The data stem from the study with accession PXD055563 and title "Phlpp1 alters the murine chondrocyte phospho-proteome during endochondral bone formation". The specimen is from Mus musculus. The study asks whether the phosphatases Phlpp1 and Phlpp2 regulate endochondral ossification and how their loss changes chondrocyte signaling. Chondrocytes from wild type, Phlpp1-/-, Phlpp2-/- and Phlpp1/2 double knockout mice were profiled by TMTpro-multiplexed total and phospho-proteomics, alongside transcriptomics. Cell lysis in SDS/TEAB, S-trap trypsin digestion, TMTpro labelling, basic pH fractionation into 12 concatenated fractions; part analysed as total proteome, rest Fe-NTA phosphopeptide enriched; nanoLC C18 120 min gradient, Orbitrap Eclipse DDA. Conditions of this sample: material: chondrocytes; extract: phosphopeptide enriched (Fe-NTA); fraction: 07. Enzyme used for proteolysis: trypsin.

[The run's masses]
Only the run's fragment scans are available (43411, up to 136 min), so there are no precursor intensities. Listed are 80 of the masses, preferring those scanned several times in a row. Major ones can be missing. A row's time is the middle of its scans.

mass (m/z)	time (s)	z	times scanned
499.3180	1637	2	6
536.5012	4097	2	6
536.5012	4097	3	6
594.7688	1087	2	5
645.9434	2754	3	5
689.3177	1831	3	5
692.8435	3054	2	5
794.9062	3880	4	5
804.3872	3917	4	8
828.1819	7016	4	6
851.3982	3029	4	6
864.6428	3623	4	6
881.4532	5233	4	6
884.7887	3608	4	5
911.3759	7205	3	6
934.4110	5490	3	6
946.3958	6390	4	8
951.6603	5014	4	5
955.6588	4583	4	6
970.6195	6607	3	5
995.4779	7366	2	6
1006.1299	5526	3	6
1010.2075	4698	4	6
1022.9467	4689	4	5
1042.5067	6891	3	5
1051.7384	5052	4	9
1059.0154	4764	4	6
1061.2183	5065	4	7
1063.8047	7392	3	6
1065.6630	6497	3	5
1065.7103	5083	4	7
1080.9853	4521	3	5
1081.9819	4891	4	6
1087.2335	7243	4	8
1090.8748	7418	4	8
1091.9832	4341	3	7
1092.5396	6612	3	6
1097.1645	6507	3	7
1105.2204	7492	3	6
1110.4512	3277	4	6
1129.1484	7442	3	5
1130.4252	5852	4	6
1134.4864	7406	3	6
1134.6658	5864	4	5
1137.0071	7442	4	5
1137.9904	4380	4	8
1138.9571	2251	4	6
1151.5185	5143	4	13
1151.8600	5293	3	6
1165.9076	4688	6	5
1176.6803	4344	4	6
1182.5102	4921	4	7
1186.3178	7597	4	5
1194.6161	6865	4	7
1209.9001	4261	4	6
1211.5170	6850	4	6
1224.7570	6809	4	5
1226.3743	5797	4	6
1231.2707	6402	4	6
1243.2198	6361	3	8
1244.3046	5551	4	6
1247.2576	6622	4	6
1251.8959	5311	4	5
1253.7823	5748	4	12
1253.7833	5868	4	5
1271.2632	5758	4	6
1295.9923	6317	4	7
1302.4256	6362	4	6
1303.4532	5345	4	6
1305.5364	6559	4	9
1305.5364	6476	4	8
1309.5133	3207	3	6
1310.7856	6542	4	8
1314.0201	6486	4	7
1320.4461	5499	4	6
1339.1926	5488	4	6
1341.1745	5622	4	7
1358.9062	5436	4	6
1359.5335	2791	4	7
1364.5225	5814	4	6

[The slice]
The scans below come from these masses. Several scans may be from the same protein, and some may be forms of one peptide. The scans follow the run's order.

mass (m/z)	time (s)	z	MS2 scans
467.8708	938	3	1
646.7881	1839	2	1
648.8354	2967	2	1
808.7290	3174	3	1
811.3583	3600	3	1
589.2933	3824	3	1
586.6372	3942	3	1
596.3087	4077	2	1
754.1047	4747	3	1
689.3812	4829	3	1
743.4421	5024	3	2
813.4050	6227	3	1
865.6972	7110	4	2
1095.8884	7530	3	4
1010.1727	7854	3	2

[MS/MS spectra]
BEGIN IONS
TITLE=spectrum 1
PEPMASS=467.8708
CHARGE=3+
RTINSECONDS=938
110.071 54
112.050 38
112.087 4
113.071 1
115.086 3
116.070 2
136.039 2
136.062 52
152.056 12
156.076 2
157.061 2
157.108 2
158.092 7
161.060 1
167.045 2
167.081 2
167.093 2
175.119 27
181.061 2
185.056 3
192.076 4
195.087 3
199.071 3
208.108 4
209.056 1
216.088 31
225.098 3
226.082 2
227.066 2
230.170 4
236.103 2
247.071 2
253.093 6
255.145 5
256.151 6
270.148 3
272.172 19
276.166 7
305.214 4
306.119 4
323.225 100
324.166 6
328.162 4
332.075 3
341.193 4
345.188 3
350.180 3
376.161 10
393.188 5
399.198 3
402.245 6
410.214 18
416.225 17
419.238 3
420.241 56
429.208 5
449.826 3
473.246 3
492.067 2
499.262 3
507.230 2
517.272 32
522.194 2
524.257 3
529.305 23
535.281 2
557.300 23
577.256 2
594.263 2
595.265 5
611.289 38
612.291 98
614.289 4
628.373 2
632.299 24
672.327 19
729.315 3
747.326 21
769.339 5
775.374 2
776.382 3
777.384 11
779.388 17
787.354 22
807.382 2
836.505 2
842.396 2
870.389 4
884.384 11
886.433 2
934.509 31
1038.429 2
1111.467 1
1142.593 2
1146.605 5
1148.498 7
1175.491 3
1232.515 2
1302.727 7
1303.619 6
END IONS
Explained peaks: 175.12 -> y1+, 276.17 -> y2+, 420.24 -> b1+, 557.30 -> b2+, 672.33 -> b3+, 787.35 -> b4+, 157.11 -> y1-H2O+, 158.09 -> y1-NH3+, 345.19 -> y3-H3PO4+, 416.23 -> y4-H3PO4+, 517.27 -> y5-H3PO4+, 632.30 -> y6-H3PO4+, 747.33 -> y7-H3PO4+, 884.38 -> y8-H3PO4+, 270.15 -> b2-H2O++, 769.34 -> b4-H2O+, 870.39 -> b5-H2O+, 529.31 -> a2+, 110.07 -> immonium H, 112.09 -> immonium R-NH3, 305.21 -> cleaved tag
Best hit: [TMTpro]-DHDDTAS[Phospho]TR, probability 90%
From: Homeobox protein Meis1 (Meis1, Q60954)

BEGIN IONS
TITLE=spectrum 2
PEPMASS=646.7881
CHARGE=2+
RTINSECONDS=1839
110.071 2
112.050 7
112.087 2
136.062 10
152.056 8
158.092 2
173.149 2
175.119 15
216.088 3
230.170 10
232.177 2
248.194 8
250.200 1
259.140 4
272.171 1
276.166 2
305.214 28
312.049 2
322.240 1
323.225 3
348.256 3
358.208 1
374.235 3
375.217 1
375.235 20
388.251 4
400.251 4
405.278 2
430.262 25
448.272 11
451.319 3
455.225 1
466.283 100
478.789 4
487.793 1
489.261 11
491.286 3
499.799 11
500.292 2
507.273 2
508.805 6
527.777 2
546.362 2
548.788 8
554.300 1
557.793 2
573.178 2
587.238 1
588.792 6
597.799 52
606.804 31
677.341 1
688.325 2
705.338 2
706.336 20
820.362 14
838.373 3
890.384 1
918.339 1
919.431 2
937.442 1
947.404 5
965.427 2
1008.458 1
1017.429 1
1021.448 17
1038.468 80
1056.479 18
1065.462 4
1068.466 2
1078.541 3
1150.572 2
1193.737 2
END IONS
Explained peaks: 175.12 -> y1+, 276.17 -> y2+, 375.24 -> y3+, 706.34 -> y6+, 587.24 -> b2+, 918.34 -> b5+, 158.09 -> y1-NH3+, 259.14 -> y2-NH3+, 358.21 -> y3-NH3+, 688.33 -> y6-H2O+, 489.26 -> b2-H3PO4+, 705.34 -> b4-H3PO4+, 820.36 -> b5-H3PO4+, 919.43 -> b6-H3PO4+, 597.80 -> precursor-H3PO4++, 112.09 -> immonium R-NH3, 305.21 -> cleaved tag
Best hit: [TMTpro]-S[Phospho]DSEDVTR, probability 98%
From: Homeobox protein Meis1 (Meis1, Q60954)

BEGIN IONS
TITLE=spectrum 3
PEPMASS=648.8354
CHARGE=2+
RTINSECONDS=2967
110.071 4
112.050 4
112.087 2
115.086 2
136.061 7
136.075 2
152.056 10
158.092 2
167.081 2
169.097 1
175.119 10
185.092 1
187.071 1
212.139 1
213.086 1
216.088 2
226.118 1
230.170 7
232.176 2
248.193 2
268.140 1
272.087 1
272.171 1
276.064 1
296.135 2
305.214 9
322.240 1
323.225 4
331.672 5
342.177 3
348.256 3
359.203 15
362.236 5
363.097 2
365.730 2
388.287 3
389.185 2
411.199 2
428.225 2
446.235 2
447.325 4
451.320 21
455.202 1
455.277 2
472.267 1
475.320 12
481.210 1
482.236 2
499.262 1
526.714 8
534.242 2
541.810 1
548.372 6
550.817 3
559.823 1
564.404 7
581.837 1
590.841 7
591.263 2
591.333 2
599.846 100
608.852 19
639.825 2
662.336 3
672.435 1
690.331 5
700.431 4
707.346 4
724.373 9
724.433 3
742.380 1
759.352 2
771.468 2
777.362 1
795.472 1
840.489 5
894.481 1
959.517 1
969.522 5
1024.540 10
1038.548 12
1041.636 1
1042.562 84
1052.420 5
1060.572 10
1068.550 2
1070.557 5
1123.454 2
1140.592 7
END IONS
Explained peaks: 175.12 -> y1+, 359.20 -> y3+, 362.24 -> b1+, 475.32 -> b2+, 700.43 -> b4+, 771.47 -> b5+, 158.09 -> y1-NH3+, 342.18 -> y3-NH3+, 428.23 -> y4-H3PO4+, 499.26 -> y5-H3PO4+, 724.37 -> y7-H3PO4+, 840.49 -> b6-H3PO4+, 447.33 -> a2+, 672.44 -> a4+, 599.85 -> precursor-H3PO4++, 639.83 -> precursor-H2O++, 112.09 -> immonium R-NH3, 305.21 -> cleaved tag
Best hit: [TMTpro]-GLPQAS[Phospho]PSR, probability 99%
From: Enhancer of mRNA-decapping protein 4 (Edc4, Q3UJB9)

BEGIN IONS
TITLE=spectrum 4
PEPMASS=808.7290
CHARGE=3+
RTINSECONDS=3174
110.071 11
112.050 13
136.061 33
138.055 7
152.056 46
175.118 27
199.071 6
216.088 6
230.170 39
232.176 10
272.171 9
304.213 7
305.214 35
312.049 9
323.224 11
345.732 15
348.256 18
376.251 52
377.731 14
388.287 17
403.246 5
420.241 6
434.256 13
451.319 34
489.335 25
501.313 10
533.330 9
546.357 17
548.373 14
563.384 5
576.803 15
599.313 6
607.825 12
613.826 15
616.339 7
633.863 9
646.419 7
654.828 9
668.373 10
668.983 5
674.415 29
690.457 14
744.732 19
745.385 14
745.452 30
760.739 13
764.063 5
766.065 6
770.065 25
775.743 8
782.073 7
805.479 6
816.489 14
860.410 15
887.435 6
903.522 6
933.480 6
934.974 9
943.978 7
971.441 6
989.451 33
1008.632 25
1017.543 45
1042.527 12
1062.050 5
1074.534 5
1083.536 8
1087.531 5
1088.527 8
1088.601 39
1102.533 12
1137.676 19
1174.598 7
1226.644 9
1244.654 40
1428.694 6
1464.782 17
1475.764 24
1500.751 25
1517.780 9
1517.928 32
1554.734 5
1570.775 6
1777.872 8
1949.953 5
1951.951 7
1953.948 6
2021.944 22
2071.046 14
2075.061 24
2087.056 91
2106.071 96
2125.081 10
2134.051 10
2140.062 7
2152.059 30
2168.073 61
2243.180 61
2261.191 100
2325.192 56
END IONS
Explained peaks: 175.12 -> y1+, 304.21 -> y2++, 377.73 -> y3++, 576.80 -> y7++, 376.25 -> b1+, 489.34 -> b2+, 546.36 -> b3+, 674.42 -> b4+, 745.45 -> b5+, 816.49 -> b6+, 903.52 -> b7+, 690.46 -> y3-CH4SO+, 345.73 -> y3-CH4SO++, 805.48 -> y4-CH4SO+, 1088.60 -> y7-CH4SO+, 654.83 -> y9-H3PO4++, 1174.60 -> b10-H3PO4+, 348.26 -> a1+, 646.42 -> a4+, 305.21 -> cleaved tag
Best hit: [TMTpro]-ALGQAASDS[Phospho]SGPEDM[Oxidation]K[TMTpro]R, probability 70%; [TMTpro]-ALGQAASDSS[Phospho]GPEDM[Oxidation]K[TMTpro]R, probability 30%
From: BOS complex subunit NOMO1 (Nomo1, Q6GQT9)

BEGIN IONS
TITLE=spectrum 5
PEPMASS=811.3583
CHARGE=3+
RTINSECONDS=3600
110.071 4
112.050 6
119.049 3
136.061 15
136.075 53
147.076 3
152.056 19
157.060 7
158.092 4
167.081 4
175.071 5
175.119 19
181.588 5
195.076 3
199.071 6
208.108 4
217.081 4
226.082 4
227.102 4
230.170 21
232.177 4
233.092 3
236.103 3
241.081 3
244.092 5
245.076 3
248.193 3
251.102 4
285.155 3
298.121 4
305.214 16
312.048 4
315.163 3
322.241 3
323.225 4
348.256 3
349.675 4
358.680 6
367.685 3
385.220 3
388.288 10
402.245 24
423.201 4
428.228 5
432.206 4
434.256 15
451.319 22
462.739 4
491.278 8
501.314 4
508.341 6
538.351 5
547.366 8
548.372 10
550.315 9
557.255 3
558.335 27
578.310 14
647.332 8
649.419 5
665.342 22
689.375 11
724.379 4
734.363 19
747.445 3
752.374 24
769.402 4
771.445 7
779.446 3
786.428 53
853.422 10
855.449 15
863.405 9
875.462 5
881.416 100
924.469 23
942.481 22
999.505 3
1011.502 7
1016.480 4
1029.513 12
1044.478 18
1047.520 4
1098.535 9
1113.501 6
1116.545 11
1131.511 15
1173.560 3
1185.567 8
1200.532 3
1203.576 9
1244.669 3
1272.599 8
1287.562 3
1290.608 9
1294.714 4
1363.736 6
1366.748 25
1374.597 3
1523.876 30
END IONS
Explained peaks: 175.12 -> y1+, 402.25 -> y3+, 501.31 -> y4+, 558.34 -> y5+, 689.38 -> y6+, 786.43 -> y7+, 434.26 -> b1+, 491.28 -> b2+, 578.31 -> b3+, 665.34 -> b4+, 752.37 -> b5+, 881.42 -> b6+, 1044.48 -> b7+, 1131.51 -> b8+, 158.09 -> y1-NH3+, 385.22 -> y3-NH3+, 769.40 -> y7-NH3+, 855.45 -> y8-H3PO4+, 428.23 -> y8-H3PO4++, 942.48 -> y9-H3PO4+, 1029.51 -> y10-H3PO4+, 1116.55 -> y11-H3PO4+, 1203.58 -> y12-H3PO4+, 1290.61 -> y13-H3PO4+, 647.33 -> b4-H2O+, 734.36 -> b5-H2O+, 863.41 -> b6-H2O+, 1113.50 -> b8-H2O+, 1200.53 -> b9-H2O+, 1287.56 -> b10-H2O+, 1374.60 -> b11-H2O+, 550.32 -> a3+, 724.38 -> a5+, 853.42 -> a6+, 1016.48 -> a7+, 147.08 -> internal SS-CO, 157.06 -> internal SS-H2O, 175.07 -> internal SS, 199.07 -> internal SE-H2O, 217.08 -> internal SE, 233.09 -> internal YS-H2O, 251.10 -> internal YS, 285.16 -> internal GVQ, 136.08 -> immonium Y, 305.21 -> cleaved tag
Best hit: [TMTpro]-EGSSSEYSSSSSS[Phospho]PMGVQVR, probability 99%
From: Zinc finger CCHC domain-containing protein 14 (Zcchc14, Q8VIG0)

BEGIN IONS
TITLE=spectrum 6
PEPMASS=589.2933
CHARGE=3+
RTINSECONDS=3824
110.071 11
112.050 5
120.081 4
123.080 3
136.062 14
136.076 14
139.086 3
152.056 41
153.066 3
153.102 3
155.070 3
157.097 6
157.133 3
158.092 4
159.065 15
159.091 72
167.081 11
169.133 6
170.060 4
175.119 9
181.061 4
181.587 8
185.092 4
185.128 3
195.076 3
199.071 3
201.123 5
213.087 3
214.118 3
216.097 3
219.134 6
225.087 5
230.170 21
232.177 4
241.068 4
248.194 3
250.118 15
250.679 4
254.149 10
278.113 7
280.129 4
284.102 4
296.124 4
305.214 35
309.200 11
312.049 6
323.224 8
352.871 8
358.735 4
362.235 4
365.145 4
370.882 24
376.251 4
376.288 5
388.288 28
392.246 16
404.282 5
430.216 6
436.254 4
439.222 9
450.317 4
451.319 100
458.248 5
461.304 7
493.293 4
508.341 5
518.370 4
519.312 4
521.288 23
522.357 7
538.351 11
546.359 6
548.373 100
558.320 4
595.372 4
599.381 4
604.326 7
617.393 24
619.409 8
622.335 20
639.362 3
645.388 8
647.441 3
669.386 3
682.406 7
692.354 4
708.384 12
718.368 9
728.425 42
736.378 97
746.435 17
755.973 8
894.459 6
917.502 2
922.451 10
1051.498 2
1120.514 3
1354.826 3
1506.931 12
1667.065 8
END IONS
Explained peaks: 451.32 -> y1+, 548.37 -> y2+, 392.25 -> b1+, 521.29 -> b2+, 622.34 -> b3+, 736.38 -> b4+, 922.45 -> b5+, 1051.50 -> b6+, 617.39 -> y3-H3PO4+, 309.20 -> y3-H3PO4++, 746.44 -> y4-H3PO4+, 604.33 -> b3-H2O+, 718.37 -> b4-H2O+, 1120.51 -> b7-H3PO4+, 493.29 -> a2+, 708.38 -> a4+, 894.46 -> a5+, 216.10 -> internal TN, 159.09 -> immonium W, 305.21 -> cleaved tag
Best hit: [TMTpro]-SETNWES[Phospho]PK[TMTpro], probability 99%
From: Protein LYRIC (Mtdh, Q80WJ7)

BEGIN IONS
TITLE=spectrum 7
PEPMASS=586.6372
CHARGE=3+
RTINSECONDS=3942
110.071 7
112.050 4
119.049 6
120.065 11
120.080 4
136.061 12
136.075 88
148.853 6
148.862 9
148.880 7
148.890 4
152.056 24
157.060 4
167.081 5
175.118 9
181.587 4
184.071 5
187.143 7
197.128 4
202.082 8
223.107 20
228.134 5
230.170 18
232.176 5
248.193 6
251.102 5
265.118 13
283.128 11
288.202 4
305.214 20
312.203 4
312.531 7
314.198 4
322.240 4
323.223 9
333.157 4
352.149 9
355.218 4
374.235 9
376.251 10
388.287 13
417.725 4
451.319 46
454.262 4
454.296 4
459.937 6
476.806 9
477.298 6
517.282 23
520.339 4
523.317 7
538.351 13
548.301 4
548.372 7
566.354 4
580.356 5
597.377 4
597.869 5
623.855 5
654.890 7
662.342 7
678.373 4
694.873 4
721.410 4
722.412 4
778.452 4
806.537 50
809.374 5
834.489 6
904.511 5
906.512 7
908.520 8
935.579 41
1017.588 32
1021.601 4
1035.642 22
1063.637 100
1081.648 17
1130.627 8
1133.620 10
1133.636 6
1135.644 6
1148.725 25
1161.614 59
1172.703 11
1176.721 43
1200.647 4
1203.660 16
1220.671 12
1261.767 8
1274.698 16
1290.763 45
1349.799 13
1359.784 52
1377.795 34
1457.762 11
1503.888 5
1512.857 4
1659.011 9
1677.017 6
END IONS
Explained peaks: 120.07 -> y1+, 283.13 -> y2+, 904.51 -> b2+, 517.28 -> b3++, 1161.61 -> b4+, 1274.70 -> b5+, 694.87 -> b6++, 265.12 -> y2-H2O+, 352.15 -> y3-H2O+, 806.54 -> b2-H3PO4+, 935.58 -> b3-H3PO4+, 1063.64 -> b4-H3PO4+, 1176.72 -> b5-H3PO4+, 1290.76 -> b6-H3PO4+, 1377.80 -> b7-H3PO4+, 1457.76 -> b7-H2O+, 1133.62 -> a4+, 184.07 -> internal NS-H2O, 202.08 -> internal NS, 223.11 -> internal SY-CO, 228.13 -> internal LN, 251.10 -> internal SY, 136.08 -> immonium Y, 305.21 -> cleaved tag
Best hit: [TMTpro]-S[Phospho]K[TMTpro]EQLNSYT, probability 99%
From: Neuronal membrane glycoprotein M6-b (Gpm6b, P35803)

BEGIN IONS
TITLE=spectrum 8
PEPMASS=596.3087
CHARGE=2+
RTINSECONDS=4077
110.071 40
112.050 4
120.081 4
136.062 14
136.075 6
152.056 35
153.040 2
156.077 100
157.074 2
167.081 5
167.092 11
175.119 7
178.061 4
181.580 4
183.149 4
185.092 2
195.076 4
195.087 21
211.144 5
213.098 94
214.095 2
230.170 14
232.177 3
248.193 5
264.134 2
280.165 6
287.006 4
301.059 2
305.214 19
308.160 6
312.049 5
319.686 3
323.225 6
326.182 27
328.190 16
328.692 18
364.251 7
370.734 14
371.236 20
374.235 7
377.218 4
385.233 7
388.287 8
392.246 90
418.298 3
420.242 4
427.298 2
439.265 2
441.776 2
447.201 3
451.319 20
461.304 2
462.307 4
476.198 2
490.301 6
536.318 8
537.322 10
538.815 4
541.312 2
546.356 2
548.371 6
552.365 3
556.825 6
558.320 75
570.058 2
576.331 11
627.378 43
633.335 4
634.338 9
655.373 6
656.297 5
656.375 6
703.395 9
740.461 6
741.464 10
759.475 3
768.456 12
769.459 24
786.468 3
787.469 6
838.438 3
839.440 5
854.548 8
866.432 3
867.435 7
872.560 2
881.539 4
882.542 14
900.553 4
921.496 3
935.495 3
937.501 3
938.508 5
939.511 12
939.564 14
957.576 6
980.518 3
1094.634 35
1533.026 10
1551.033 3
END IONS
Explained peaks: 156.08 -> y1+, 213.10 -> y2+, 326.18 -> y3+, 439.27 -> y4+, 536.32 -> y5+, 392.25 -> b1+, 656.30 -> b3+, 866.43 -> b5+, 195.09 -> y2-H2O+, 558.32 -> b3-H3PO4+, 655.37 -> b4-H3PO4+, 768.46 -> b5-H3PO4+, 881.54 -> b6-H3PO4+, 364.25 -> a1+, 461.30 -> a2+, 838.44 -> a5+, 183.15 -> internal PL-CO, 211.14 -> internal PL, 110.07 -> immonium H, 305.21 -> cleaved tag
Best hit: [TMTpro]-SPS[Phospho]PLLGH, probability 99%
From: Microtubule-associated serine/threonine-protein kinase 4 (Mast4, Q811L6)

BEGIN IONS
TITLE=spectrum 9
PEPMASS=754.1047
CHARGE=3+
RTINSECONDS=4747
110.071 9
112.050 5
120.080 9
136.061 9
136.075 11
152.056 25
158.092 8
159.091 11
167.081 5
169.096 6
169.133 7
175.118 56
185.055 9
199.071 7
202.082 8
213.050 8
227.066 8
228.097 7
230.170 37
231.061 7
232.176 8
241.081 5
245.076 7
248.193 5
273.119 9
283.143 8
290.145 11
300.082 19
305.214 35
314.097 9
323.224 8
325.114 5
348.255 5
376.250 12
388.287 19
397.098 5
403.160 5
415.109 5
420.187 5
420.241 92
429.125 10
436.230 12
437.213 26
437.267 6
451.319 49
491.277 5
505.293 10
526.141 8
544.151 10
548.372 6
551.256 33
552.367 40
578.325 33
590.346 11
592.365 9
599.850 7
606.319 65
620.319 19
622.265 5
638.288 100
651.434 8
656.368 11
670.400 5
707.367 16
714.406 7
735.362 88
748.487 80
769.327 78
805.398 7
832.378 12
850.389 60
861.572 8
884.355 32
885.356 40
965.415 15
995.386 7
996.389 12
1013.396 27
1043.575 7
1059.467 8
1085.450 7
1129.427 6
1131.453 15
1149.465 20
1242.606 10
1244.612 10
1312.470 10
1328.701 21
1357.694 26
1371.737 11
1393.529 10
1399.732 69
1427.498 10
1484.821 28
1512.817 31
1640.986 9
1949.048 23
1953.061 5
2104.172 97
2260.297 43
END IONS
Explained peaks: 451.32 -> y1+, 552.37 -> y2+, 651.43 -> y3+, 748.49 -> y4+, 861.57 -> y5+, 1640.99 -> y8+, 376.25 -> b1+, 505.29 -> b2+, 620.32 -> b3+, 1399.73 -> b6+, 1512.82 -> b7+, 348.26 -> a1+, 1371.74 -> a6+, 1484.82 -> a7+, 2260.30 -> precursor+, 159.09 -> immonium W, 305.21 -> cleaved tag
Best hit: [TMTpro]-AEDK[TMTpro]EW[Dioxidation]IPVTK[TMTpro], probability 90%
From: Small ribosomal subunit protein uS5 (Rps2, P25444)

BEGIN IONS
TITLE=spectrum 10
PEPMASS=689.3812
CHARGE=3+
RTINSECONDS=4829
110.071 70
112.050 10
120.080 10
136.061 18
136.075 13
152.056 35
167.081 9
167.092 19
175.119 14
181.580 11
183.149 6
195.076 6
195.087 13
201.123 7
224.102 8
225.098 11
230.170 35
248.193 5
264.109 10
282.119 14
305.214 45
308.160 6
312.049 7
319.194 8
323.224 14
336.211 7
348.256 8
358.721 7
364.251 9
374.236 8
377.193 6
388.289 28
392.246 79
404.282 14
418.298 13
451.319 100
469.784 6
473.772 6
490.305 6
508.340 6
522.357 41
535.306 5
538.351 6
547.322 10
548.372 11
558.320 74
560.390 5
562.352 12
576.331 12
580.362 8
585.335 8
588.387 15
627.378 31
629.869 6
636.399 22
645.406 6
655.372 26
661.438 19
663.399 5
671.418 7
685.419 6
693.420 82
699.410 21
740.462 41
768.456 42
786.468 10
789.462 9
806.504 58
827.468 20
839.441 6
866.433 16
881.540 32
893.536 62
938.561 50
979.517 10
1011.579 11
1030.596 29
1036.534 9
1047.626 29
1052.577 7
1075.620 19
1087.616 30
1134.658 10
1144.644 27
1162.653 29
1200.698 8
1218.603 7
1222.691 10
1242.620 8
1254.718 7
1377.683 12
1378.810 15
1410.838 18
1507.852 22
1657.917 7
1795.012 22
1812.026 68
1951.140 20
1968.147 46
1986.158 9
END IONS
Relative to scan 8, the neutral mass is about 874.52 Da heavier. Recurring here: that scan's b1+ and b5+. Shifted by that mass: scan 8's y1+ to 1030.60 (y7+ here), y2+ to 1087.62 (y8+ here), y3+ to 1200.70 (y9+ here), y5+ to 1410.84 (y11+ here).
Explained peaks: 451.32 -> y1+, 522.36 -> y2+, 636.40 -> y3+, 693.42 -> y4+, 806.50 -> y5+, 893.54 -> y6+, 1030.60 -> y7+, 1087.62 -> y8+, 1200.70 -> y9+, 1410.84 -> y11+, 392.25 -> b1+, 866.43 -> b5+, 979.52 -> b6+, 1036.53 -> b7+, 535.31 -> y8-H2O++, 558.32 -> b3-H3PO4+, 655.37 -> b4-H3PO4+, 768.46 -> b5-H3PO4+, 881.54 -> b6-H3PO4+, 938.56 -> b7-H3PO4+, 1075.62 -> b8-H3PO4+, 1162.65 -> b9-H3PO4+, 1242.62 -> b9-H2O+, 364.25 -> a1+, 167.09 -> internal GH-CO, 195.09 -> internal GH, 201.12 -> internal SL, 225.10 -> internal HS, 264.11 -> internal GHS-H2O, 282.12 -> internal GHS, 110.07 -> immonium H, 305.21 -> cleaved tag
Best hit: [TMTpro]-SPS[Phospho]PLLGHSLGNAK[TMTpro], probability 99%
From: Microtubule-associated serine/threonine-protein kinase 4 (Mast4, Q811L6)

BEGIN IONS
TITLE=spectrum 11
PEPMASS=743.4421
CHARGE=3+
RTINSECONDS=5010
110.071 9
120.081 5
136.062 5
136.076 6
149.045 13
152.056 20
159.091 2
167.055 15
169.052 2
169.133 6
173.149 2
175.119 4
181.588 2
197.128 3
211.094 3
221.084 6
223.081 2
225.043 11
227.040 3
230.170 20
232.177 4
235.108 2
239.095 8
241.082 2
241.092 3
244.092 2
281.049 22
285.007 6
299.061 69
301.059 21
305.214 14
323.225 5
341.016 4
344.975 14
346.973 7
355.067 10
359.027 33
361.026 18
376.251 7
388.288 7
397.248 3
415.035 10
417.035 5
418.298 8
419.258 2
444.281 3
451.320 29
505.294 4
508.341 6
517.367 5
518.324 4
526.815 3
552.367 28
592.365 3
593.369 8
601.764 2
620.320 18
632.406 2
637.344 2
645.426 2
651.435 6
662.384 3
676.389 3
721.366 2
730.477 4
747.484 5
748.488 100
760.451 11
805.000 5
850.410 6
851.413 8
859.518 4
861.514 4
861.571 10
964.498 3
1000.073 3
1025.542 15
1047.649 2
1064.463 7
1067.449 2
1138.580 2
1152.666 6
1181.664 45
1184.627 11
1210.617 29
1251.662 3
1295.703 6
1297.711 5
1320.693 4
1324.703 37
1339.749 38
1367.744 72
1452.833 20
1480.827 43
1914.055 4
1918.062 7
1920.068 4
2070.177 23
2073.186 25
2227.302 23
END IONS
Compared with scan 9, this peptide measures about 31.99 Da lighter. Shared peaks include that scan's b1+, b2+, b3+, y1+, y2+, y3+, y4+ and y5+. Shifted by that mass: scan 9's b6+ to 1367.74, b7+ to 1480.83.
Explained peaks: 451.32 -> y1+, 552.37 -> y2+, 651.44 -> y3+, 748.49 -> y4+, 861.57 -> y5+, 1047.65 -> y6+, 805.00 -> y8++, 376.25 -> b1+, 505.29 -> b2+, 620.32 -> b3+, 526.82 -> b4++, 1181.66 -> b5+, 1367.74 -> b6+, 1480.83 -> b7+, 730.48 -> y4-H2O+, 1339.75 -> a6+, 1452.83 -> a7+, 861.51 -> internal K[TMTpro]EWI, 159.09 -> immonium W, 305.21 -> cleaved tag
Best hit: [TMTpro]-AEDK[TMTpro]EWIPVTK[TMTpro], probability 99%
From: Small ribosomal subunit protein uS5 (Rps2, P25444)

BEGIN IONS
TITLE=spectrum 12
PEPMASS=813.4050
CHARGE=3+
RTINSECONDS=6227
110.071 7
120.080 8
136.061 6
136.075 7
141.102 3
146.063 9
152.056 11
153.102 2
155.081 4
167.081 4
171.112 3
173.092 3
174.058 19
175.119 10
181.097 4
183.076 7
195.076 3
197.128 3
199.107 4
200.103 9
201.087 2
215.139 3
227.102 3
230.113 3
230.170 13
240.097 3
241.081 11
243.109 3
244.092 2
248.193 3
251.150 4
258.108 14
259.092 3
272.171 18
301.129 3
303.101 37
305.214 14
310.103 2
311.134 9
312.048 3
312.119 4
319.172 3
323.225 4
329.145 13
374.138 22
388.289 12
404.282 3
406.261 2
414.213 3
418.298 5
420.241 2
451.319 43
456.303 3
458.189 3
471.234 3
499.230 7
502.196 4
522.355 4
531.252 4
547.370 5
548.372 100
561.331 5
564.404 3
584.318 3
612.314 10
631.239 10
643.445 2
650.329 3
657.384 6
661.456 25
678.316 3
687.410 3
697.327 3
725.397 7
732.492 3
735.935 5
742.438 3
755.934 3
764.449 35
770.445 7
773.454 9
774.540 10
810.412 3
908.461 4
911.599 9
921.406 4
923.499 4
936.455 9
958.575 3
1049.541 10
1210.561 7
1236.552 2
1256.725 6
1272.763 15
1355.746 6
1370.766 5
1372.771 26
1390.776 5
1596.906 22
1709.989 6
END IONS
Explained peaks: 451.32 -> y1+, 548.37 -> y2+, 661.46 -> y3+, 774.54 -> y4+, 911.60 -> y5+, 456.30 -> y5++, 1272.76 -> y8+, 687.41 -> y9++, 735.94 -> y10++, 174.06 -> b1+, 303.10 -> b2+, 374.14 -> b3+, 502.20 -> b4+, 631.24 -> b5+, 643.45 -> y3-H2O+, 770.45 -> y11-H3PO4++, 1596.91 -> y12-H3PO4+, 1709.99 -> y13-H3PO4+, 146.06 -> a1+, 171.11 -> internal LG, 173.09 -> internal EA-CO, 181.10 -> internal PT-H2O, 183.08 -> internal EA-H2O, 199.11 -> internal PT, 200.10 -> internal AQ, 201.09 -> internal EA, 230.11 -> internal QE-CO, 240.10 -> internal QE-H2O, 251.15 -> internal HL, 258.11 -> internal QE, 301.13 -> internal YH, 311.13 -> internal EAQ-H2O, 329.15 -> internal EAQ, 414.21 -> internal YHL, 458.19 -> internal EAQE, 499.23 -> internal PTYH, 612.31 -> internal PTYHL, 697.33 -> internal PTPTYH, 725.40 -> internal PTYHLL, 110.07 -> immonium H, 136.08 -> immonium Y, 305.21 -> cleaved tag
Best hit: [Acetyl]-MEAQELGS[Phospho]PTPTYHLLPK[TMTpro], probability 99%
From: Y+L amino acid transporter 2 (Slc7a6, Q8BGK6)

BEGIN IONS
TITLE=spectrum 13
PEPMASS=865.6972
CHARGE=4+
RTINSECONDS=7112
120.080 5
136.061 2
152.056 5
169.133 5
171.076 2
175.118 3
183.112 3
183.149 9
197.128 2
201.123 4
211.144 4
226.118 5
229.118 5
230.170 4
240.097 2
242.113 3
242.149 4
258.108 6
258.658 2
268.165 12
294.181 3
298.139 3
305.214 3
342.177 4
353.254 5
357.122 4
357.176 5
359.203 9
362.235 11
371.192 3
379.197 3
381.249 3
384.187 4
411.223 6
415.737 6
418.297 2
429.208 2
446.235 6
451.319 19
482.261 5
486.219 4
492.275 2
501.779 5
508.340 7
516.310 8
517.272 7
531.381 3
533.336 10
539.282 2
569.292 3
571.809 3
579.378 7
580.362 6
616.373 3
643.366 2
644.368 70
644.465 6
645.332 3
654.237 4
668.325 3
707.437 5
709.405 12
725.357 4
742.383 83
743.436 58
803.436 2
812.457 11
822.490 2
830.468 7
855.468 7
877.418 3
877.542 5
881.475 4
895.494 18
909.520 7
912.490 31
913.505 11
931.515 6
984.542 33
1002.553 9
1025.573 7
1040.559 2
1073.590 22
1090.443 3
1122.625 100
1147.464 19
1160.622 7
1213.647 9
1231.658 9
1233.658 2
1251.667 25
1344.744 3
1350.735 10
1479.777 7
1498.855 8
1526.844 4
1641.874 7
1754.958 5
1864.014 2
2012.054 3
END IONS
Relative to scan 3, this peptide measures about 2163.10 Da heavier. Shared peaks include that scan's b1+, y1+ and y3+.
Explained peaks: 175.12 -> y1+, 359.20 -> y3+, 446.24 -> y4+, 517.27 -> y5+, 645.33 -> y6+, 742.38 -> y7+, 855.47 -> y8+, 912.49 -> y9+, 1025.57 -> y10+, 1122.63 -> y11+, 1251.67 -> y12+, 1350.74 -> y13+, 1479.78 -> y14+, 362.24 -> b1+, 516.31 -> b3+, 644.37 -> b4+, 743.44 -> b5+, 830.47 -> b6+, 931.52 -> b7+, 1002.55 -> b8+, 1073.59 -> b9+, 1160.62 -> b10+, 1231.66 -> b11+, 1344.74 -> b12+, 342.18 -> y3-NH3+, 429.21 -> y4-NH3+, 725.36 -> y7-NH3+, 1233.66 -> y12-H2O+, 812.46 -> b6-H2O+, 913.51 -> b7-H2O+, 984.54 -> b8-H2O+, 1213.65 -> b11-H2O+, 1526.84 -> b14-H3PO4+, 1641.87 -> b15-H3PO4+, 1754.96 -> b16-H3PO4+, 2012.05 -> b18-H3PO4+, 616.37 -> a4+, 183.15 -> internal PL-CO, 201.12 -> internal LD-CO, 211.14 -> internal PL, 226.12 -> internal PQ, 229.12 -> internal LD, 240.10 -> internal QE-H2O, 242.15 -> internal LQ, 258.11 -> internal QE, 268.17 -> internal PLG, 357.18 -> internal DLQ, 371.19 -> internal LQE, 381.25 -> internal PLGL, 384.19 -> internal PQAS, 486.22 -> internal DLQE, 305.21 -> cleaved tag
Best hit: [TMTpro]-GPGQVSTAASALS[Phospho]LDLQEVEPLGLPQASPSR, probability 99%
From: Enhancer of mRNA-decapping protein 4 (Edc4, Q3UJB9)

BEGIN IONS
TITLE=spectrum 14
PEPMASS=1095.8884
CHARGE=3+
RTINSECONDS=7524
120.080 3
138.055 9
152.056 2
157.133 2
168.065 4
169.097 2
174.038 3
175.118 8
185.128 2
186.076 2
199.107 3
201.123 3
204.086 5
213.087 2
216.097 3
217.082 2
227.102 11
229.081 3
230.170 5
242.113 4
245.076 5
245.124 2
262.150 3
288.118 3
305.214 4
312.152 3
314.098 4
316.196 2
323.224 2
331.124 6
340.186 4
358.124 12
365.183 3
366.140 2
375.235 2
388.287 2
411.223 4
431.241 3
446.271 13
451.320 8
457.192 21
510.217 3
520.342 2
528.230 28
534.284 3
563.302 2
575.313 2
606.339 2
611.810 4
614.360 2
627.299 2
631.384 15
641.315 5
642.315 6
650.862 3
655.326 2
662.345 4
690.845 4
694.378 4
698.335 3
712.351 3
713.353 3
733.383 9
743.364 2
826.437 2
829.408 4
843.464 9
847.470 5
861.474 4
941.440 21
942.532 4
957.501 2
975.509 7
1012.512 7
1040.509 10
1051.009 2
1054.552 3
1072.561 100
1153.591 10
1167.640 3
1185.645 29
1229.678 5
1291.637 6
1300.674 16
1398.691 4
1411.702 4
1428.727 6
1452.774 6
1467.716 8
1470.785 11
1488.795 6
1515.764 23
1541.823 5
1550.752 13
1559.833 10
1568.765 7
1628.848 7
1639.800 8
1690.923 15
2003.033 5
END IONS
Explained peaks: 175.12 -> y1+, 262.15 -> y2+, 375.24 -> y3+, 446.27 -> y4+, 575.31 -> y5+, 662.35 -> y6+, 733.38 -> y7+, 975.51 -> y9+, 1072.56 -> y10+, 1185.65 -> y11+, 1300.67 -> y12+, 1428.73 -> y13+, 1515.76 -> y14+, 1628.85 -> y15+, 365.18 -> b3++, 941.44 -> b5+, 1040.51 -> b6+, 1153.59 -> b7+, 1398.69 -> b10+, 743.36 -> b11++, 829.41 -> b13++, 1051.01 -> b17++, 245.12 -> y2-NH3+, 957.50 -> y9-H2O+, 1054.55 -> y10-H2O+, 1167.64 -> y11-H2O+, 1411.70 -> y13-NH3+, 631.38 -> b3-H3PO4+, 316.20 -> b3-H3PO4++, 843.46 -> b5-H3PO4+, 942.53 -> b6-H3PO4+, 611.81 -> b8-H2O++, 1229.68 -> b9-H3PO4+, 655.33 -> b9-H2O++, 650.86 -> b10-H3PO4++, 690.85 -> b10-H2O++, 1467.72 -> b11-H2O+, 694.38 -> b11-H3PO4++, 1488.80 -> b12-H3PO4+, 1568.77 -> b12-H2O+, 1559.83 -> b13-H3PO4+, 1639.80 -> b13-H2O+, 2003.03 -> b17-H3PO4+, 1012.51 -> a6+, 157.13 -> internal AL-CO, 185.13 -> internal AL, 199.11 -> internal PE-CO, 201.12 -> internal IS, 213.09 -> internal PD, 216.10 -> internal SQ, 217.08 -> internal SE, 227.10 -> internal PE, 288.12 -> internal ASE, 331.12 -> internal SQD, 340.19 -> internal IPE, 411.22 -> internal PEIA, 627.30 -> internal PEIASE, 305.21 -> cleaved tag
Best hit: [TMTpro]-TRS[Phospho]PDVISSASTALSQDIPEIASEALSR, probability 95%
From: Enhancer of mRNA-decapping protein 4 (Edc4, Q3UJB9)

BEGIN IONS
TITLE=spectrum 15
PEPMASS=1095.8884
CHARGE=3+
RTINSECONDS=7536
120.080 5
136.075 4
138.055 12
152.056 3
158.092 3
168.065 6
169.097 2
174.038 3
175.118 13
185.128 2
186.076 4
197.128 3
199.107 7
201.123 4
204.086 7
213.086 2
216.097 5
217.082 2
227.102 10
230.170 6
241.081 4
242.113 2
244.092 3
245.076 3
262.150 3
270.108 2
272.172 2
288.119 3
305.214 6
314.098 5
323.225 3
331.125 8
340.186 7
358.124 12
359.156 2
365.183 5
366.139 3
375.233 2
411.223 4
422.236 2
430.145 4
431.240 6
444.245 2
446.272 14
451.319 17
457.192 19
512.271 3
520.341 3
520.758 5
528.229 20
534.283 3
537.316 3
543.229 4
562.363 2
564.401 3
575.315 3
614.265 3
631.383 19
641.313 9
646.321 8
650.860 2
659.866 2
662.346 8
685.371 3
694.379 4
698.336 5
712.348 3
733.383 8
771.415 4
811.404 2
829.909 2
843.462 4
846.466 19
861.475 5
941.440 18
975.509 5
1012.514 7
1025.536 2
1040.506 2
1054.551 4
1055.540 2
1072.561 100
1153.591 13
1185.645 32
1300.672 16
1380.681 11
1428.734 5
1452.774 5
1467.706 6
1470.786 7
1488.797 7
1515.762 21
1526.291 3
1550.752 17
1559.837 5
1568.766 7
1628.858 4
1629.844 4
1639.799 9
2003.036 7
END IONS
The same precursor as scan 14 and at about the same time. The peaks in common include scan 14's y7+, y9+, y10+, y11+, y12+, y13+, y14+ and y15+.
Explained peaks: 175.12 -> y1+, 262.15 -> y2+, 375.23 -> y3+, 446.27 -> y4+, 575.32 -> y5+, 662.35 -> y6+, 733.38 -> y7+, 846.47 -> y8+, 975.51 -> y9+, 1072.56 -> y10+, 1185.65 -> y11+, 1300.67 -> y12+, 1428.73 -> y13+, 1515.76 -> y14+, 1628.86 -> y15+, 562.36 -> b2+, 365.18 -> b3++, 941.44 -> b5+, 1040.51 -> b6+, 520.76 -> b6++, 1153.59 -> b7+, 158.09 -> y1-NH3+, 1054.55 -> y10-H2O+, 1055.54 -> y10-NH3+, 631.38 -> b3-H3PO4+, 843.46 -> b5-H3PO4+, 422.24 -> b5-H3PO4++, 1380.68 -> b10-H2O+, 650.86 -> b10-H3PO4++, 1467.71 -> b11-H2O+, 694.38 -> b11-H3PO4++, 1488.80 -> b12-H3PO4+, 1568.77 -> b12-H2O+, 1559.84 -> b13-H3PO4+, 1639.80 -> b13-H2O+, 2003.04 -> b17-H3PO4+, 1012.51 -> a6+, 185.13 -> internal AL, 199.11 -> internal PE-CO, 201.12 -> internal IS, 213.09 -> internal PD, 216.10 -> internal SQ, 217.08 -> internal SE, 227.10 -> internal PE, 244.09 -> internal QD, 270.11 -> internal ASE-H2O, 288.12 -> internal ASE, 331.13 -> internal SQD, 340.19 -> internal IPE, 359.16 -> internal ASEA, 411.22 -> internal PEIA, 512.27 -> internal PDVIS, 305.21 -> cleaved tag
Best hit: [TMTpro]-TRS[Phospho]PDVISSASTALSQDIPEIASEALSR, probability 98%
From: Enhancer of mRNA-decapping protein 4 (Edc4, Q3UJB9)

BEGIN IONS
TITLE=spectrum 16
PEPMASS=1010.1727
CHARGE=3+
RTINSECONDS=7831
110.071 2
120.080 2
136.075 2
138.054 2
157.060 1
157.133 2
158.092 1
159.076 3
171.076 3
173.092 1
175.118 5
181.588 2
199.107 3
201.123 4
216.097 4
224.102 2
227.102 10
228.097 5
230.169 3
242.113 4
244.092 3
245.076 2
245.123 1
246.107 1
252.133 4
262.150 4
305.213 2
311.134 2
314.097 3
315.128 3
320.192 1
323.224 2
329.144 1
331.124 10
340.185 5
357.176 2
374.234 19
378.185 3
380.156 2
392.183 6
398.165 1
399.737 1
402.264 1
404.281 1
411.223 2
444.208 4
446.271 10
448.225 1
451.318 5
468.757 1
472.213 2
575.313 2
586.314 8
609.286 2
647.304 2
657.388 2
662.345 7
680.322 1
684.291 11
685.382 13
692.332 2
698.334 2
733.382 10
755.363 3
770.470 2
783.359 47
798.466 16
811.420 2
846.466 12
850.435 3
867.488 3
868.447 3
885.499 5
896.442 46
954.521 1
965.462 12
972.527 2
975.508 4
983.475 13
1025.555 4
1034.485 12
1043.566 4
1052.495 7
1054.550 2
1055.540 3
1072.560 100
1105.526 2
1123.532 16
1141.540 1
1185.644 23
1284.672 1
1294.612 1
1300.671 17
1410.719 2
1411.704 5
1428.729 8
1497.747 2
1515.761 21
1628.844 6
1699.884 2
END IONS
Against scan 14, the neutral mass is about 257.15 Da lighter. Shared peaks include scan 14's y7+, y9+, y10+, y11+, y12+, y13+, y14+ and y15+. Moved by the same mass: scan 14's b5+ to 684.29 (b3+ here), b6+ to 783.36 (b4+ here), b7+ to 896.44 (b5+ here), b10+ to 1141.54 (b8+ here).
Explained peaks: 175.12 -> y1+, 262.15 -> y2+, 446.27 -> y4+, 575.31 -> y5+, 662.35 -> y6+, 733.38 -> y7+, 846.47 -> y8+, 975.51 -> y9+, 1072.56 -> y10+, 1185.64 -> y11+, 1300.67 -> y12+, 1428.73 -> y13+, 1515.76 -> y14+, 1628.84 -> y15+, 1699.88 -> y16+, 472.21 -> b1+, 684.29 -> b3+, 783.36 -> b4+, 896.44 -> b5+, 983.48 -> b6+, 1141.54 -> b8+, 158.09 -> y1-NH3+, 245.12 -> y2-NH3+, 1054.55 -> y10-H2O+, 1055.54 -> y10-NH3+, 1410.72 -> y13-H2O+, 1411.70 -> y13-NH3+, 1497.75 -> y14-H2O+, 586.31 -> b3-H3PO4+, 685.38 -> b4-H3PO4+, 798.47 -> b5-H3PO4+, 885.50 -> b6-H3PO4+, 965.46 -> b6-H2O+, 972.53 -> b7-H3PO4+, 1052.50 -> b7-H2O+, 1043.57 -> b8-H3PO4+, 1123.53 -> b8-H2O+, 755.36 -> a4+, 868.45 -> a5+, 159.08 -> internal SA, 173.09 -> internal TA, 199.11 -> internal PE-CO, 201.12 -> internal IS, 216.10 -> internal SQ, 227.10 -> internal PE, 228.10 -> internal SSA-H2O, 244.09 -> internal QD, 246.11 -> internal SSA, 331.12 -> internal SQD, 340.19 -> internal IPE, 357.18 -> internal QDI, 411.22 -> internal PEIA, 444.21 -> internal LSQD, 305.21 -> cleaved tag
Best hit: [TMTpro]-S[Phospho]PDVISSASTALSQDIPEIASEALSR, probability 99%
From: Enhancer of mRNA-decapping protein 4 (Edc4, Q3UJB9)

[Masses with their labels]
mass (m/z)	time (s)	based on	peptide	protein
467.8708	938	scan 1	[TMTpro]-DHDDTAS[Phospho]TR	Meis1
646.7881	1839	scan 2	[TMTpro]-S[Phospho]DSEDVTR	Meis1
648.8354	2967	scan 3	[TMTpro]-GLPQAS[Phospho]PSR	Edc4
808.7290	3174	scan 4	[TMTpro]-ALGQAASDS[Phospho]SGPEDM[Oxidation]K[TMTpro]R (site uncertain)	Nomo1
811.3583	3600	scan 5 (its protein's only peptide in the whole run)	[TMTpro]-EGSSSEYSSSSSS[Phospho]PMGVQVR	Zcchc14 (rests on one peptide)
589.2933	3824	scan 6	[TMTpro]-SETNWES[Phospho]PK[TMTpro]	Mtdh
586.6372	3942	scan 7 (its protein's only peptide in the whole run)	[TMTpro]-S[Phospho]K[TMTpro]EQLNSYT	Gpm6b (rests on one peptide)
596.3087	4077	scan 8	[TMTpro]-SPS[Phospho]PLLGH	Mast4
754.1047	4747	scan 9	[TMTpro]-AEDK[TMTpro]EW[Dioxidation]IPVTK[TMTpro]	Rps2
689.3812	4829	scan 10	[TMTpro]-SPS[Phospho]PLLGHSLGNAK[TMTpro]	Mast4
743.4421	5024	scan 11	[TMTpro]-AEDK[TMTpro]EWIPVTK[TMTpro]	Rps2
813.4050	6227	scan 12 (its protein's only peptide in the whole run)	[Acetyl]-MEAQELGS[Phospho]PTPTYHLLPK[TMTpro]	Slc7a6 (rests on one peptide)
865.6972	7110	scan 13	[TMTpro]-GPGQVSTAASALS[Phospho]LDLQEVEPLGLPQASPSR	Edc4
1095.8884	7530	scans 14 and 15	[TMTpro]-TRS[Phospho]PDVISSASTALSQDIPEIASEALSR	Edc4
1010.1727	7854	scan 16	[TMTpro]-S[Phospho]PDVISSASTALSQDIPEIASEALSR	Edc4

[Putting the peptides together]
- Scans 1 and 2: 2 peptides of Homeobox protein Meis1 (Meis1, Q60954). These scans cover residues 196-203 and 216-224 of its 390 residues.
- Scans 3, 13, 14, 15 and 16: 4 peptides of Enhancer of mRNA-decapping protein 4 (Edc4, Q3UJB9). These scans cover residues 700-758 of its 1406 residues.
- Scans 8 and 10: 2 peptides of Microtubule-associated serine/threonine-protein kinase 4 (Mast4, Q811L6). These scans cover residues 1393-1406 of its 2618 residues.